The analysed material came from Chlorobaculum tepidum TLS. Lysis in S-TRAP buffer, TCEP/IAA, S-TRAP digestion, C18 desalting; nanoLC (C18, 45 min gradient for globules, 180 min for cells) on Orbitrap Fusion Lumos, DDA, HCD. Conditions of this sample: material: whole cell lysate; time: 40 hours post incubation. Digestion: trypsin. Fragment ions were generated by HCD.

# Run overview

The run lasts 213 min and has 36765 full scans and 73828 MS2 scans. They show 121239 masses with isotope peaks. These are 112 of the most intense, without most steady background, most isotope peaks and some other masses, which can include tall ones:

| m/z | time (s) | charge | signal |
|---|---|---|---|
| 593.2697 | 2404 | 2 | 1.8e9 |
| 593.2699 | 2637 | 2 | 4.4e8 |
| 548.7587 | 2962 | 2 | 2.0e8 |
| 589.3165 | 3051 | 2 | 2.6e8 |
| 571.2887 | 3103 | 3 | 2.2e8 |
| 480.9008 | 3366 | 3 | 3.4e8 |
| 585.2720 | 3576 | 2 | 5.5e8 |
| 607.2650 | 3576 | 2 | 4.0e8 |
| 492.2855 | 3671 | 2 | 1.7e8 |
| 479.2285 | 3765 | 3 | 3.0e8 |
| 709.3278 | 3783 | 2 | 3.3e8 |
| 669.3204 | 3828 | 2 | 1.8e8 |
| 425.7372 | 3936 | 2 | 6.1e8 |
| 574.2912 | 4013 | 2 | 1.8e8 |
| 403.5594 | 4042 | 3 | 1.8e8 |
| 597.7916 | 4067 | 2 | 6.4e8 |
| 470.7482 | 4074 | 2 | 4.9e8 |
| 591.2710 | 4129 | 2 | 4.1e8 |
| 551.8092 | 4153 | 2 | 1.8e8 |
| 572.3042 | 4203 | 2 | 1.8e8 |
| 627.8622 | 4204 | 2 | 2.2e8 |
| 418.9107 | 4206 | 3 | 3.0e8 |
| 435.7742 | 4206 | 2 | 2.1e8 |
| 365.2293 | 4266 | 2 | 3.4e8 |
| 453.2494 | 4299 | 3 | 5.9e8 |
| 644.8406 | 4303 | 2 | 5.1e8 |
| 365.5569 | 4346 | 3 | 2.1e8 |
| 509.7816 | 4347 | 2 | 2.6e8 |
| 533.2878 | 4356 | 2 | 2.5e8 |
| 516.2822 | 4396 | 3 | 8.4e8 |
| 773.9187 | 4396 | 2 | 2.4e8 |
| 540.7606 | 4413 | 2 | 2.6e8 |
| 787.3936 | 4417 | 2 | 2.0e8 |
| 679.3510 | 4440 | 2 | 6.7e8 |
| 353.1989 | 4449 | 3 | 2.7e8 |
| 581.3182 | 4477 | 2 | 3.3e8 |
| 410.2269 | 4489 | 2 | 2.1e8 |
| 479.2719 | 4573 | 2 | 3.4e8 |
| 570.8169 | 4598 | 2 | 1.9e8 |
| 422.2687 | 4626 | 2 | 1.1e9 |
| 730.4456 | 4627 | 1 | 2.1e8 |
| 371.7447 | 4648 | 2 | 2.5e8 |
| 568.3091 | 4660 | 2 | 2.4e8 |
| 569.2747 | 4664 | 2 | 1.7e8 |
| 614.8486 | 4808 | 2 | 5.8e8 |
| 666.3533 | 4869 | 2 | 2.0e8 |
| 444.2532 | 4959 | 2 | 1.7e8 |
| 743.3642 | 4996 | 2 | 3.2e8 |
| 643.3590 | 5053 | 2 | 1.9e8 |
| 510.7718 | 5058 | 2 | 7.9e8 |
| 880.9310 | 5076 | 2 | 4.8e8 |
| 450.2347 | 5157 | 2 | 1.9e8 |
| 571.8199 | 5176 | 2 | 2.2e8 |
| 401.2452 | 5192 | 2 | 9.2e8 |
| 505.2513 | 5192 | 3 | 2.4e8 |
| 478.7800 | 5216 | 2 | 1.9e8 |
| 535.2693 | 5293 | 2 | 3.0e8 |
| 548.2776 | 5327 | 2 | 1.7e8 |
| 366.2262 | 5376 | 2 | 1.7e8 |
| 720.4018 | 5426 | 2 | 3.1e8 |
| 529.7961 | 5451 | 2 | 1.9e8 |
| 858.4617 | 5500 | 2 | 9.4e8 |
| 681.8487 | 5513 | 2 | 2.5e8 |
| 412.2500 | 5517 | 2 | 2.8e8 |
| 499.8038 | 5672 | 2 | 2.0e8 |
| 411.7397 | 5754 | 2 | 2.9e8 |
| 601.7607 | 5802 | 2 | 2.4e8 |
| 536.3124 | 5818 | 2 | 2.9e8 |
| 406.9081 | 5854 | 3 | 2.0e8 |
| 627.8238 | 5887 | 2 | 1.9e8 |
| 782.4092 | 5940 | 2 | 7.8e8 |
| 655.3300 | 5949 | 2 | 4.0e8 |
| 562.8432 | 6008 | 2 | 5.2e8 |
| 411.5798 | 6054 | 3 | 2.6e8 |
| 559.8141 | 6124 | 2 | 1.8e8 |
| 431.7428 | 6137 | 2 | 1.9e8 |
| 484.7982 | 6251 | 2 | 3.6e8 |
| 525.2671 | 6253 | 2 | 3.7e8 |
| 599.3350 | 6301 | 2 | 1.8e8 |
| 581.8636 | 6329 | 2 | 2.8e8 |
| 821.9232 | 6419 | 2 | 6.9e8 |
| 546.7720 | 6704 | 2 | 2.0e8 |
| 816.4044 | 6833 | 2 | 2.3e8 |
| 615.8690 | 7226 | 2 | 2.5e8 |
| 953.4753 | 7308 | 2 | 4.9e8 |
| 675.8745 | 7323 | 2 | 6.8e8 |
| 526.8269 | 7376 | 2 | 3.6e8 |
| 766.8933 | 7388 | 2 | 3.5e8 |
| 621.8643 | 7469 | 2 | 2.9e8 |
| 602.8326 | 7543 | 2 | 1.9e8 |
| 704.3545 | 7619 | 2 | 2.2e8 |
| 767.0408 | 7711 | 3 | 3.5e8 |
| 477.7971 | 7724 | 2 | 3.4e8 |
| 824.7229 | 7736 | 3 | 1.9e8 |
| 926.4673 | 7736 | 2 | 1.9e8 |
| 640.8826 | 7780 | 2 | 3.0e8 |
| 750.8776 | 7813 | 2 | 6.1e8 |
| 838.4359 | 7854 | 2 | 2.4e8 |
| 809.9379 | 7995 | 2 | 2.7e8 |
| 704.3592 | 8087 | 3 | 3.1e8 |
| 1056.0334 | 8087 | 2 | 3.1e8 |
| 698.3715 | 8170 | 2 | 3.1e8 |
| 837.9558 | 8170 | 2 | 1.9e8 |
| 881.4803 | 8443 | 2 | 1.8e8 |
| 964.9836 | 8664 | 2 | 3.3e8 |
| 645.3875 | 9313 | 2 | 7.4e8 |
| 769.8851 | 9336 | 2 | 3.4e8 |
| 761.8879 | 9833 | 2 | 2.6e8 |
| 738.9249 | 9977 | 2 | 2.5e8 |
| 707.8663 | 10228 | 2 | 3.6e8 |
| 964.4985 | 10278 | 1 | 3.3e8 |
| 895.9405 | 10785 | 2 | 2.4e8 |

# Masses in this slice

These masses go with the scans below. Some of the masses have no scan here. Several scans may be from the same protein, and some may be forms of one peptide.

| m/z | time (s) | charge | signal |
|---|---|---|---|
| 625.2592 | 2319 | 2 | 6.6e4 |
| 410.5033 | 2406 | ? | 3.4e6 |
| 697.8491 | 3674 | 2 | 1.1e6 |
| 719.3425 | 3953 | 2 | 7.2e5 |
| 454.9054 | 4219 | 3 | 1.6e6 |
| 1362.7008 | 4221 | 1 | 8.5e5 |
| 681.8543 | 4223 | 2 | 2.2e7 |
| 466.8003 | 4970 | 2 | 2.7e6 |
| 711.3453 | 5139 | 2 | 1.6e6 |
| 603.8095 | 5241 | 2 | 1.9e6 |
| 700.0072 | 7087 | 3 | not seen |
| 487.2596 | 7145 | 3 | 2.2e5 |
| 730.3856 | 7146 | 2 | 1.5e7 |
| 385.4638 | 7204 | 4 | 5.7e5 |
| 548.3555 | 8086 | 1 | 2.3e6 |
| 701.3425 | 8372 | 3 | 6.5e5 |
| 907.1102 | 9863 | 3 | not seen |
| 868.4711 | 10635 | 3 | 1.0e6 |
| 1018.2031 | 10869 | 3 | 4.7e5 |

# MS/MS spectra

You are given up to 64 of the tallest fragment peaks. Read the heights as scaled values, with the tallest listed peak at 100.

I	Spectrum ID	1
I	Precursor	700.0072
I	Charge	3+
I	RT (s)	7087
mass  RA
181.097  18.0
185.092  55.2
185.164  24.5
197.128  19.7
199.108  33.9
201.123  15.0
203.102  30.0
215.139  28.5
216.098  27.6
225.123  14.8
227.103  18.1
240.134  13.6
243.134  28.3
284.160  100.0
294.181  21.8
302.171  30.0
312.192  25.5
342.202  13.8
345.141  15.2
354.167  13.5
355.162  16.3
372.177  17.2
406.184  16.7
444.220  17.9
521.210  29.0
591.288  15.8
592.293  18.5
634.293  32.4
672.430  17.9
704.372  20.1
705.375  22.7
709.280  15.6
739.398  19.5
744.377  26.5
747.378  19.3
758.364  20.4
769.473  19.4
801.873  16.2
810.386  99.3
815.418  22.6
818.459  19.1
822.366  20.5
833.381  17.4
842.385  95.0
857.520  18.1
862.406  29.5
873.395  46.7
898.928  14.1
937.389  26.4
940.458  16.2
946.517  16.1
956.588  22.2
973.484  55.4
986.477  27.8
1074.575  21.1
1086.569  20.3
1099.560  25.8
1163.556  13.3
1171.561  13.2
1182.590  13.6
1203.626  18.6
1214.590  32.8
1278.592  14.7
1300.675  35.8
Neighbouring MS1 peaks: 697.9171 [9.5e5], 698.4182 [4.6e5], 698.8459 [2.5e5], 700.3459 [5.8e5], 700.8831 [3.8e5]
Fragment ions: 709.280 y5; 822.366 y6; 937.389 y7; 1163.556 y9; 1278.592 y10; 842.385 y14^2; 898.928 y15^2; 203.102 b2; 302.171 b3; 758.364 y6-CH4SO; 873.395 y7-CH4SO; 986.477 y8-CH4SO; 1099.560 y9-CH4SO; 1214.590 y10-CH4SO; 810.386 y14-CH4SO^2; 833.381 y14-H2O^2; 185.092 b2-H2O; 284.160 b3-H2O; 342.202 int. DLI; 354.167 int. LEE-H2O; 372.177 int. LEE; 406.184 int. PGNH; 521.210 int. PGNHD; 634.293 int. PGNHDL
Putative IDs:
- TTVIPGNHDLIDLEEEM[Oxidation]R [90%]

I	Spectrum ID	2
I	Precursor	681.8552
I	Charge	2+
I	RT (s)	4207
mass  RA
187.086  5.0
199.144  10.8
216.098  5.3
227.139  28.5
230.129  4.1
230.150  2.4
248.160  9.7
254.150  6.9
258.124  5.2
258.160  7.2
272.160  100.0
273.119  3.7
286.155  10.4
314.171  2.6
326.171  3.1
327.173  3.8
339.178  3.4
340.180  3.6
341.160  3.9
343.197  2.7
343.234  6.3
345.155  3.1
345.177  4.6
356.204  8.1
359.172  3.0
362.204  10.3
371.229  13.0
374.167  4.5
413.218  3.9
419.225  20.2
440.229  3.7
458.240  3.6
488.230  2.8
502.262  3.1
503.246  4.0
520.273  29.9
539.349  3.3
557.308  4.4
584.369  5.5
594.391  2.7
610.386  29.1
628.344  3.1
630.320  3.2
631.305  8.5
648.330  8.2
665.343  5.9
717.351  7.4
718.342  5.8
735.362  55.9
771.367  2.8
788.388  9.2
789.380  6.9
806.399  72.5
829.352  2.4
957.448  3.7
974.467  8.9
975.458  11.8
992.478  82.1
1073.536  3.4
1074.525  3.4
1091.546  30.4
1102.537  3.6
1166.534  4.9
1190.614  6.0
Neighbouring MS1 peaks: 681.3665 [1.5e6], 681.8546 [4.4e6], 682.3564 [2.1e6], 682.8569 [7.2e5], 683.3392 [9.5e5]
Fragment ions: 248.160 y2; 362.204 y3; 419.225 y4; 520.273 y5; 648.330 y6; 735.362 y7; 806.399 y8; 992.478 y9; 1091.546 y10; 1190.614 y11; 272.160 b3; 371.229 b4; 557.308 b5; 628.344 b6; 230.150 y2-H2O; 345.177 y3-NH3; 502.262 y5-H2O; 503.246 y5-NH3; 630.320 y6-H2O; 631.305 y6-NH3; 717.351 y7-H2O; 718.342 y7-NH3; 788.388 y8-H2O; 789.380 y8-NH3; 974.467 y9-H2O; 975.458 y9-NH3; 488.230 y9-NH3^2; 1073.536 y10-H2O; 1074.525 y10-NH3; 254.150 b3-H2O; 343.234 a4; 199.144 int. VV; 216.098 int. SQ; 230.129 int. WA-CO; 258.124 int. WA; 258.160 int. VW-CO; 273.119 int. TGN; 286.155 int. VW; 345.155 int. WAS; 374.167 int. SQTG
Putative IDs:
- TAVVWASQTGNTK [99%]

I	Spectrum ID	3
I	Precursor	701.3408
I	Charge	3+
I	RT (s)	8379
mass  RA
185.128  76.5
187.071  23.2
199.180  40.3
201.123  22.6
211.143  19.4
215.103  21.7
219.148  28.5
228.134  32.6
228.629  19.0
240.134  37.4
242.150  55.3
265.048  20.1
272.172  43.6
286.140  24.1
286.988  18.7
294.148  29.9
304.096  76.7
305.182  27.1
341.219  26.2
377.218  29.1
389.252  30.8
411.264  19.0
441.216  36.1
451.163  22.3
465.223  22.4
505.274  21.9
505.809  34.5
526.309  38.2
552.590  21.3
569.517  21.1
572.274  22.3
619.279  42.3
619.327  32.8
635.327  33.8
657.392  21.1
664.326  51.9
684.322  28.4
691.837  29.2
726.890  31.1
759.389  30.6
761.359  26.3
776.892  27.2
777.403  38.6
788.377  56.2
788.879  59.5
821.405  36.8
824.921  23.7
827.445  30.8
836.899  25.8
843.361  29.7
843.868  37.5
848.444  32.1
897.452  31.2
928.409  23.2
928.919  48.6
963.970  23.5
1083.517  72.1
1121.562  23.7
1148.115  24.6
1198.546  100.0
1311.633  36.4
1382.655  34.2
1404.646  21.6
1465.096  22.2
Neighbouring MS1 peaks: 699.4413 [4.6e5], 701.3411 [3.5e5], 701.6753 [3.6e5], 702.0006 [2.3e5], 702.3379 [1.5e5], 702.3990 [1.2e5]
Fragment ions: 389.252 y3; 526.309 y4; 897.452 y7; 1083.517 y9; 1198.546 y10; 1311.633 y11; 1382.655 y12; 691.837 y12^2; 776.892 y14^2; 304.096 b3; 451.163 b4; 242.150 int. GLA; 341.219 int. VGLA
Putative IDs:
- DGMFVGLALDADNQEHLTR [99%]

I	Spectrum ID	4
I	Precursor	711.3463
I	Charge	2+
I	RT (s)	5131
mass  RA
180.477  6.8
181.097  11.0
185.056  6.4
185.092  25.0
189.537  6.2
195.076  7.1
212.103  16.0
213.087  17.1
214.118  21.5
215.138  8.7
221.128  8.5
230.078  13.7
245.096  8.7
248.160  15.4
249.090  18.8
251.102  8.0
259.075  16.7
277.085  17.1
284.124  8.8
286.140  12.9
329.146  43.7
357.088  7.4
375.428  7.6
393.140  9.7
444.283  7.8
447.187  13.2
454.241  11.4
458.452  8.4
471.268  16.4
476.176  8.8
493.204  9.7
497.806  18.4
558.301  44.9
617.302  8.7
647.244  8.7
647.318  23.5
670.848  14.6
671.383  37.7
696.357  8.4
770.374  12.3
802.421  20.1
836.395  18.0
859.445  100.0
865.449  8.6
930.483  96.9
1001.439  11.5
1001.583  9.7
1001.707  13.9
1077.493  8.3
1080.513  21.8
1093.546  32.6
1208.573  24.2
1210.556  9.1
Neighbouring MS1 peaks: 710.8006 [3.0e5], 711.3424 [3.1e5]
Fragment ions: 471.268 y4; 558.301 y5; 671.383 y6; 802.421 y7; 859.445 y8; 930.483 y9; 1093.546 y10; 1208.573 y11; 214.118 b2; 329.146 b3; 454.241 y4-NH3; 185.092 int. SP; 230.078 int. ND; 393.140 int. NDY
Putative IDs:
- VNDYAGMISPQAR [99%]

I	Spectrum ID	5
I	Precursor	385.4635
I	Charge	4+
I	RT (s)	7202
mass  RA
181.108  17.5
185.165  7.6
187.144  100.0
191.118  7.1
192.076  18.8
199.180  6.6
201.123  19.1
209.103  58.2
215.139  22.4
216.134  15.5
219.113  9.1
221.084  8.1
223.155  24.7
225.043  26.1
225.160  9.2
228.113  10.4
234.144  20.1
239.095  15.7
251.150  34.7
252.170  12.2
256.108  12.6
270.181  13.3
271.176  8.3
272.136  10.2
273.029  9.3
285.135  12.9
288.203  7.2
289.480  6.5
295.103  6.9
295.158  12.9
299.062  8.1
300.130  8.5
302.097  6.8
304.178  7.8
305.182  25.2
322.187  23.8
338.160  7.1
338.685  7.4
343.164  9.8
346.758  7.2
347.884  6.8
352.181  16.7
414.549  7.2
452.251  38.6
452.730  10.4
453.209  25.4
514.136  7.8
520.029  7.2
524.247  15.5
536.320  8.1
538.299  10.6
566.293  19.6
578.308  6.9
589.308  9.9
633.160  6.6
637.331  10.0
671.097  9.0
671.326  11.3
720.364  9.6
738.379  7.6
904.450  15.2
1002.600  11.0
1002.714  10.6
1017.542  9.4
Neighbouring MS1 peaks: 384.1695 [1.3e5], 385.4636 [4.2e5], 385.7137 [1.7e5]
Fragment ions: 234.144 y2; 305.182 y3; 452.251 y4; 589.308 y5; 295.158 y5^2; 904.450 y8; 452.730 y8^2; 1017.542 y9; 201.123 b2; 216.134 y2-H2O
Putative IDs:
- VTIAHLSDLHFASK [99%]

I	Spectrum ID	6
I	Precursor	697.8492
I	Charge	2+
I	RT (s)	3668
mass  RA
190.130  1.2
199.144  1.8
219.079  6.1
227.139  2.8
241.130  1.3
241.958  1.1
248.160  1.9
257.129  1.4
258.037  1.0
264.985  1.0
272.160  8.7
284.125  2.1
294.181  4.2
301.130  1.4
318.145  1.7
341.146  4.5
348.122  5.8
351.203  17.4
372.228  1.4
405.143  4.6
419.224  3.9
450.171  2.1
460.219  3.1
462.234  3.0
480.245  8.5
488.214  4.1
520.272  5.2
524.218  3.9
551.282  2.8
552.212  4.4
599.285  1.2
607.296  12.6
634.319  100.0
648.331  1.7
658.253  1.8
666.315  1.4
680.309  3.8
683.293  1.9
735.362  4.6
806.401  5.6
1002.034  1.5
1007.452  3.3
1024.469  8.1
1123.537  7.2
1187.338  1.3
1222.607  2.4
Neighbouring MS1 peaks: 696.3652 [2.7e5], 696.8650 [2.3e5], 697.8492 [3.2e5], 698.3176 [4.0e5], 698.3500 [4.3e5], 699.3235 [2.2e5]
Compared with scan 2, this peptide measures about 31.99 Da heavier. The peaks in common include scan 2's b3, y2, y4, y5, y6, y7 and y8. Shifted by that mass: that scan's y9 to 1024.469, y10 to 1123.537, y11 to 1222.607.
Fragment ions: 248.160 y2; 419.224 y4; 520.272 y5; 648.331 y6; 735.362 y7; 806.401 y8; 1024.469 y9; 1123.537 y10; 1222.607 y11; 272.160 b3; 1007.452 y9-NH3
Putative IDs:
- TAVVW[Dioxidation]ASQTGNTK [90%]

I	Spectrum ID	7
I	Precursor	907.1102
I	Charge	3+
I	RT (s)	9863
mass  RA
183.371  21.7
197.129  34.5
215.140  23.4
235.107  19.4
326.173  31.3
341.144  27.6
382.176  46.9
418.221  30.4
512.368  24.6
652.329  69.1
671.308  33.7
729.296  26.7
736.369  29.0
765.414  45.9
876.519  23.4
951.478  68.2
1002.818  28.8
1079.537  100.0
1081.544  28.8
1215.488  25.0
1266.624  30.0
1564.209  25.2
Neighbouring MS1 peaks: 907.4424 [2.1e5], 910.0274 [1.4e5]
Fragment ions: 418.221 y3; 652.329 y5; 765.414 y6; 951.478 y8; 1079.537 y10; 215.140 b2; 1266.624 b11; 197.129 b2-H2O; 326.173 b3-H2O
Putative IDs:
- LTEYDM[Oxidation]LIIGTSTWGAGELPHGWR [90%]

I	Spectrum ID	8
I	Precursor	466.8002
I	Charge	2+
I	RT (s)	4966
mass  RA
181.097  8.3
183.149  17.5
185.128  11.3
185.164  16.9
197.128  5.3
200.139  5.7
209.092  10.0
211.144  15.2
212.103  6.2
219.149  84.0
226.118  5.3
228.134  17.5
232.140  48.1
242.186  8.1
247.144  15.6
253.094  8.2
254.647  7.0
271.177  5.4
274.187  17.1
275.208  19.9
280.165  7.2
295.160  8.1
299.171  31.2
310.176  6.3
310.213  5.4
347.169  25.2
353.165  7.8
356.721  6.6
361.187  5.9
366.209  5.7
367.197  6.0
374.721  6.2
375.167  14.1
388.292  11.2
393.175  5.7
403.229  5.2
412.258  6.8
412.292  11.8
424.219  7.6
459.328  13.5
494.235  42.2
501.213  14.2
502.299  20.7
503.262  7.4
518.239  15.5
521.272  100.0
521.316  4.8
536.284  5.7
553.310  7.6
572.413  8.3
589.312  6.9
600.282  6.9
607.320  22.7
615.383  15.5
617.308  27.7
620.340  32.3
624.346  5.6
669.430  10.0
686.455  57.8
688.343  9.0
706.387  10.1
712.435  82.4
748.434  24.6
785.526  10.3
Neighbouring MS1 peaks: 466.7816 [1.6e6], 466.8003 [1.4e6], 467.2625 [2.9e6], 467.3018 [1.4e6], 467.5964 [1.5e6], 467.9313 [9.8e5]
Fragment ions: 275.208 y2; 388.292 y3; 459.328 y4; 572.413 y5; 686.455 y6; 785.526 y7; 247.144 b2; 361.187 b3; 669.430 y6-NH3; 219.149 a2; 299.171 int. NLA; 412.258 int. NLAL
Putative IDs:
- FVNLALKK [99%]
Likely interfering peptide: KAM[Oxidation]GNVAPLVEVR [z=3] - 200.139 b2; 274.187 y2; 403.229 y3; 502.299 y4; 518.239 b5; 615.383 y5; 617.308 b6; 688.343 b7; 712.435 y6

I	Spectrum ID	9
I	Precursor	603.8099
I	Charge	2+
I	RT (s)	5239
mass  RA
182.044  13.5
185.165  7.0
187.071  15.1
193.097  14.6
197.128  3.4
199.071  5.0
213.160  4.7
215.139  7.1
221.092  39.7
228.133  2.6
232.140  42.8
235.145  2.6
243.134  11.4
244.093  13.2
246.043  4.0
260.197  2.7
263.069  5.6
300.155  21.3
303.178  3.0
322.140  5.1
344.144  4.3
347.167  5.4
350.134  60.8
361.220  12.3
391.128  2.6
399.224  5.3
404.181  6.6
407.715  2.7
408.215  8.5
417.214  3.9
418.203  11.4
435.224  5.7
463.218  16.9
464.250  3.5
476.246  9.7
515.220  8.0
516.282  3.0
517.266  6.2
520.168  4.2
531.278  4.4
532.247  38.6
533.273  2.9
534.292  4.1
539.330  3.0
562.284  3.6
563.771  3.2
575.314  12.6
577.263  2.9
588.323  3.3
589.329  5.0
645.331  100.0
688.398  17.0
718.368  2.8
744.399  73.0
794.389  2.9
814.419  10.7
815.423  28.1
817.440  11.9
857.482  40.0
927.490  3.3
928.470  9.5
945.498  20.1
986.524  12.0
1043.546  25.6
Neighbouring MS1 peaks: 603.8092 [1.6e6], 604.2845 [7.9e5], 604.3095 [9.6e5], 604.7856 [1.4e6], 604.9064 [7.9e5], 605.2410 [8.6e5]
Fragment ions: 232.140 y2; 347.167 y3; 418.203 y4; 532.247 y5; 645.331 y6; 744.399 y7; 857.482 y8; 986.524 y9; 1043.546 y10; 221.092 b2; 350.134 b3; 463.218 b4; 562.284 b5; 515.220 y5-NH3; 193.097 a2; 322.140 a3; 435.224 a4; 534.292 a5; 185.165 int. LV-CO; 187.071 int. GE; 213.160 int. LV; 215.139 int. EL-CO; 228.133 int. IN; 243.134 int. EL; 244.093 int. ADG; 300.155 int. GEL; 399.224 int. GELV
Putative IDs:
- YGELVINADGR [99%]
Likely interfering peptide: DM[Oxidation]QELVDSVR [z=2] - 263.069 b2; 361.220 y3; 391.128 b3; 476.246 y4; 520.168 b4; 575.314 y5; 688.398 y6; 817.440 y7; 945.498 y8

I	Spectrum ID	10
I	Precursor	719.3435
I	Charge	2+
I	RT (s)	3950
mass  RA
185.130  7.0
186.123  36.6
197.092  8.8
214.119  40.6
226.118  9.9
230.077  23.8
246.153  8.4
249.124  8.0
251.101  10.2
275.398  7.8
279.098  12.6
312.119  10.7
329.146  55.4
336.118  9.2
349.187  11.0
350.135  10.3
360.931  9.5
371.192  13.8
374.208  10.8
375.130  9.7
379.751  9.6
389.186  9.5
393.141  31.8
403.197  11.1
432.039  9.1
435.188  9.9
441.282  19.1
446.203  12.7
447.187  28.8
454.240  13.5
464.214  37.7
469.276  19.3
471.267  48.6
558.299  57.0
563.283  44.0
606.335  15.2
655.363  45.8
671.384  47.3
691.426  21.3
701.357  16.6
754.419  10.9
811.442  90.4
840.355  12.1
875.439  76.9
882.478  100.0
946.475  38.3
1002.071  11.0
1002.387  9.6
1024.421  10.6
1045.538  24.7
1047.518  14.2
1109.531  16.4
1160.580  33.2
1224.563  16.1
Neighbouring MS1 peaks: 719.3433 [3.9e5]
Compared with scan 4, the neutral mass is about 15.99 Da heavier. The peaks in common include that scan's b2, b3, y4, y5 and y6. Shifted by that mass: scan 4's y8 to 875.439, y9 to 946.475, y10 to 1109.531, y11 to 1224.563.
Fragment ions: 246.153 y2; 471.267 y4; 558.299 y5; 671.384 y6; 875.439 y8; 946.475 y9; 1109.531 y10; 1224.563 y11; 214.119 b2; 329.146 b3; 454.240 y4-NH3; 754.419 y7-CH4SO; 811.442 y8-CH4SO; 882.478 y9-CH4SO; 1045.538 y10-CH4SO; 197.092 b2-NH3; 312.119 b3-NH3; 186.123 a2; 350.135 int. DYA; 389.186 int. AGM[Oxidation]I; 393.141 int. NDY
Putative IDs:
- VNDYAGM[Oxidation]ISPQAR [99%]

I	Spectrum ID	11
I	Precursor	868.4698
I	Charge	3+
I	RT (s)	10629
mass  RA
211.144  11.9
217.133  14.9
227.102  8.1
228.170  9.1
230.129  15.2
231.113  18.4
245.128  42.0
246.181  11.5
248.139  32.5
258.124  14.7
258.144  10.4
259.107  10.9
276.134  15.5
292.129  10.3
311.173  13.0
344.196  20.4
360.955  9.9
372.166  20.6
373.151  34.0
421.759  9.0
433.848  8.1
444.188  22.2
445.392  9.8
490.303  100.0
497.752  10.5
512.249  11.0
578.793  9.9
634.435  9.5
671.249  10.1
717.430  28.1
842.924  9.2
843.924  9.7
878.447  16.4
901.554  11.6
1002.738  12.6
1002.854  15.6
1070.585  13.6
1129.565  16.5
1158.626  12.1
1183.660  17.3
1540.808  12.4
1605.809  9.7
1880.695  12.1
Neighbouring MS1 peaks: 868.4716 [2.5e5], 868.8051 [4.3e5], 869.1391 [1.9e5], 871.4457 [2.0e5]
Fragment ions: 246.181 y2; 490.303 y4; 717.430 y7; 901.554 y9; 276.134 b2; 228.170 y2-H2O; 258.124 b2-H2O; 259.107 b2-NH3; 372.166 b3-H2O; 373.151 b3-NH3; 444.188 b4-NH3; 1070.585 b9-NH3; 1183.660 b10-NH3; 842.924 b15-H2O^2; 878.447 b16-H2O^2; 248.139 a2; 211.144 int. PL; 217.133 int. PF-CO; 245.128 int. PF; 344.196 int. VPF
Putative IDs:
- QFNAIFRPLITDNGDALAGVPFVK [60%]

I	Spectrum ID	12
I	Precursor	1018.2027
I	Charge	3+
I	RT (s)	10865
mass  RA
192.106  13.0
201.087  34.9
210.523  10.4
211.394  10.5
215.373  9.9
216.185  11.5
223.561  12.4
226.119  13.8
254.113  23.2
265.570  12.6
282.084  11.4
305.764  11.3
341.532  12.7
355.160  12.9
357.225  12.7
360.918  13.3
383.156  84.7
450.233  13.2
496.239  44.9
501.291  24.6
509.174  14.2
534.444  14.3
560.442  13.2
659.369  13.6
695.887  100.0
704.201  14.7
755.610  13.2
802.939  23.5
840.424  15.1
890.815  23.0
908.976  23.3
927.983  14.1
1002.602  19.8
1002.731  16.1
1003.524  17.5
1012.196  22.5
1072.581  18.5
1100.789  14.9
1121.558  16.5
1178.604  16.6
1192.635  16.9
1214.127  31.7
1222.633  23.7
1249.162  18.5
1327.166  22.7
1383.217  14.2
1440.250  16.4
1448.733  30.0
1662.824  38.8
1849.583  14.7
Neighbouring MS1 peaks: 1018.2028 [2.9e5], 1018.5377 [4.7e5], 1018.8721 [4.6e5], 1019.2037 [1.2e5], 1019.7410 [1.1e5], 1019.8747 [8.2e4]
Fragment ions: 659.369 y5; 501.291 y8^2; 695.887 y11^2; 802.939 y13^2; 908.976 y15^2; 1222.633 y21^2; 254.113 b3; 383.156 b4; 496.239 b5; 1448.733 b14; 1662.824 b16; 1383.217 b25^2; 1178.604 y20-NH3^2; 1214.127 y21-NH3^2; 226.119 a3; 355.160 a4; 1012.196 prec-H2O^3; 201.087 int. AE
Putative IDs:
- [Glu->pyro-Glu]-EAAELIATEIGRPDVDLFEVSREELLR [40%]

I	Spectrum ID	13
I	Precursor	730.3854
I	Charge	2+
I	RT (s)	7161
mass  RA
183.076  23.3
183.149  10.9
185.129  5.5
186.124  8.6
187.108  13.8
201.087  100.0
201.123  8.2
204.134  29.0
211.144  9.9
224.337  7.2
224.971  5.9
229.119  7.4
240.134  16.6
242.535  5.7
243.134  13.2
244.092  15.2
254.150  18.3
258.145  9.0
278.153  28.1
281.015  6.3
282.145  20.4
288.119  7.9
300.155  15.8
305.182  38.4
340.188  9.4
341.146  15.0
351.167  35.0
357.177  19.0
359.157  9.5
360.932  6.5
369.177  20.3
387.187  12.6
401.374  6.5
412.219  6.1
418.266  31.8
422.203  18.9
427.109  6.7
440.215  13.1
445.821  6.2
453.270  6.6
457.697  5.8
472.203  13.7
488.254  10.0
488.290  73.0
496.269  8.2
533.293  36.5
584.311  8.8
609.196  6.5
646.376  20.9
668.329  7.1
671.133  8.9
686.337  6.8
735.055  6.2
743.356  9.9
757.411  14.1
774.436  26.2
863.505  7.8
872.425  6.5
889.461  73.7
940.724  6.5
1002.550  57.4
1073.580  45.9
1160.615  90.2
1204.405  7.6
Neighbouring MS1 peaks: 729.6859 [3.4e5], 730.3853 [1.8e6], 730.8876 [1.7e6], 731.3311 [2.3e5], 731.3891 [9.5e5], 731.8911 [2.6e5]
Fragment ions: 204.134 y2; 305.182 y3; 418.266 y4; 533.293 y5; 646.376 y6; 774.436 y7; 889.461 y8; 1002.550 y9; 1073.580 y10; 1160.615 y11; 201.087 b2; 300.155 b3; 387.187 b4; 686.337 b7; 186.124 y2-H2O; 187.108 y2-NH3; 757.411 y7-NH3; 183.076 b2-H2O; 282.145 b3-H2O; 369.177 b4-H2O; 440.215 b5-H2O; 668.329 b7-H2O; 185.129 int. AL; 201.123 int. LD-CO; 229.119 int. LD; 240.134 int. AVS-H2O; 244.092 int. DQ; 258.145 int. AVS; 357.177 int. LDQ; 472.203 int. DQLD
Putative IDs:
- EAVSALDQLDLTGK [99%]

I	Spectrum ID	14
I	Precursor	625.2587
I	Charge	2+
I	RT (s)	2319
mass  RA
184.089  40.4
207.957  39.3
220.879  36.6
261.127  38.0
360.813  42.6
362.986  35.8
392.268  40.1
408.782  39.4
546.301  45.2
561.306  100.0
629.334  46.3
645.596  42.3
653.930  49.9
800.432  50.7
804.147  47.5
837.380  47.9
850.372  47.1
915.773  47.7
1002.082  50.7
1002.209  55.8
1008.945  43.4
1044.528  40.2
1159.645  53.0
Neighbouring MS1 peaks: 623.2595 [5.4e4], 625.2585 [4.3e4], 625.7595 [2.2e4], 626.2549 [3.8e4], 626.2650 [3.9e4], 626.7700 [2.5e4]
Fragment ions: -
Putative IDs: no reliable match

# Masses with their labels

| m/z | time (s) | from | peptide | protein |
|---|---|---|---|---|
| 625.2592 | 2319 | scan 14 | unlabelled | - |
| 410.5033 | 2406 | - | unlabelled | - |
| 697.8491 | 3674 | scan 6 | TAVVW[Dioxidation]ASQTGNTK | fld |
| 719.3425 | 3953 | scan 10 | VNDYAGM[Oxidation]ISPQAR | TPM domain-containing protein (Q8KBJ7) |
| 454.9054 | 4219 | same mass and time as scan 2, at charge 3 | TAVVWASQTGNTK | fld |
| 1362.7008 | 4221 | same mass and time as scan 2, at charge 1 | TAVVWASQTGNTK | fld |
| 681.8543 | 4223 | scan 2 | TAVVWASQTGNTK | fld |
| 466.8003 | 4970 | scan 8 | FVNLALKK | Calcineurin-like phosphoesterase domain-containing protein (Q8KC31) |
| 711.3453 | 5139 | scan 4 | VNDYAGMISPQAR | TPM domain-containing protein (Q8KBJ7) |
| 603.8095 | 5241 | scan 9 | YGELVINADGR | Calcineurin-like phosphoesterase domain-containing protein (Q8KC31) |
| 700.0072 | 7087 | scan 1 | TTVIPGNHDLIDLEEEM[Oxidation]R | Calcineurin-like phosphoesterase domain-containing protein (Q8KC31) |
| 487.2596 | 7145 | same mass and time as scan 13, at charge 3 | EAVSALDQLDLTGK | fld |
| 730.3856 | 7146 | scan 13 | EAVSALDQLDLTGK | fld |
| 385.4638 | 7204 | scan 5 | VTIAHLSDLHFASK | Calcineurin-like phosphoesterase domain-containing protein (Q8KC31) |
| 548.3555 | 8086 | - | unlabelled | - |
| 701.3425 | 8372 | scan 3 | DGMFVGLALDADNQEHLTR | fld |
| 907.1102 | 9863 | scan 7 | LTEYDM[Oxidation]LIIGTSTWGAGELPHGWR | fld |
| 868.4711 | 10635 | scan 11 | QFNAIFRPLITDNGDALAGVPFVK (uncertain) | Calcineurin-like phosphoesterase domain-containing protein (Q8KC31), if the peptide is right |
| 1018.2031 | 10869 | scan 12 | [Glu->pyro-Glu]-EAAELIATEIGRPDVDLFEVSREELLR (only a guess) | fld, if the peptide is right |

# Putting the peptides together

- Scans 1, 5, 8 and 9: 4 peptides of Calcineurin-like phosphoesterase domain-containing protein (CT1595, Q8KC31). These scans cover residues 7-20, 77-94, 270-280 and 285-292 of its 292 residues. Scan 11 may belong here too.
- Scans 2, 3, 6, 7 and 13: 4 peptides of Flavodoxin (fld, Q8KBP7). These scans cover residues 4-16, 44-81 and 135-153 of its 168 residues. Scan 12 may belong here too.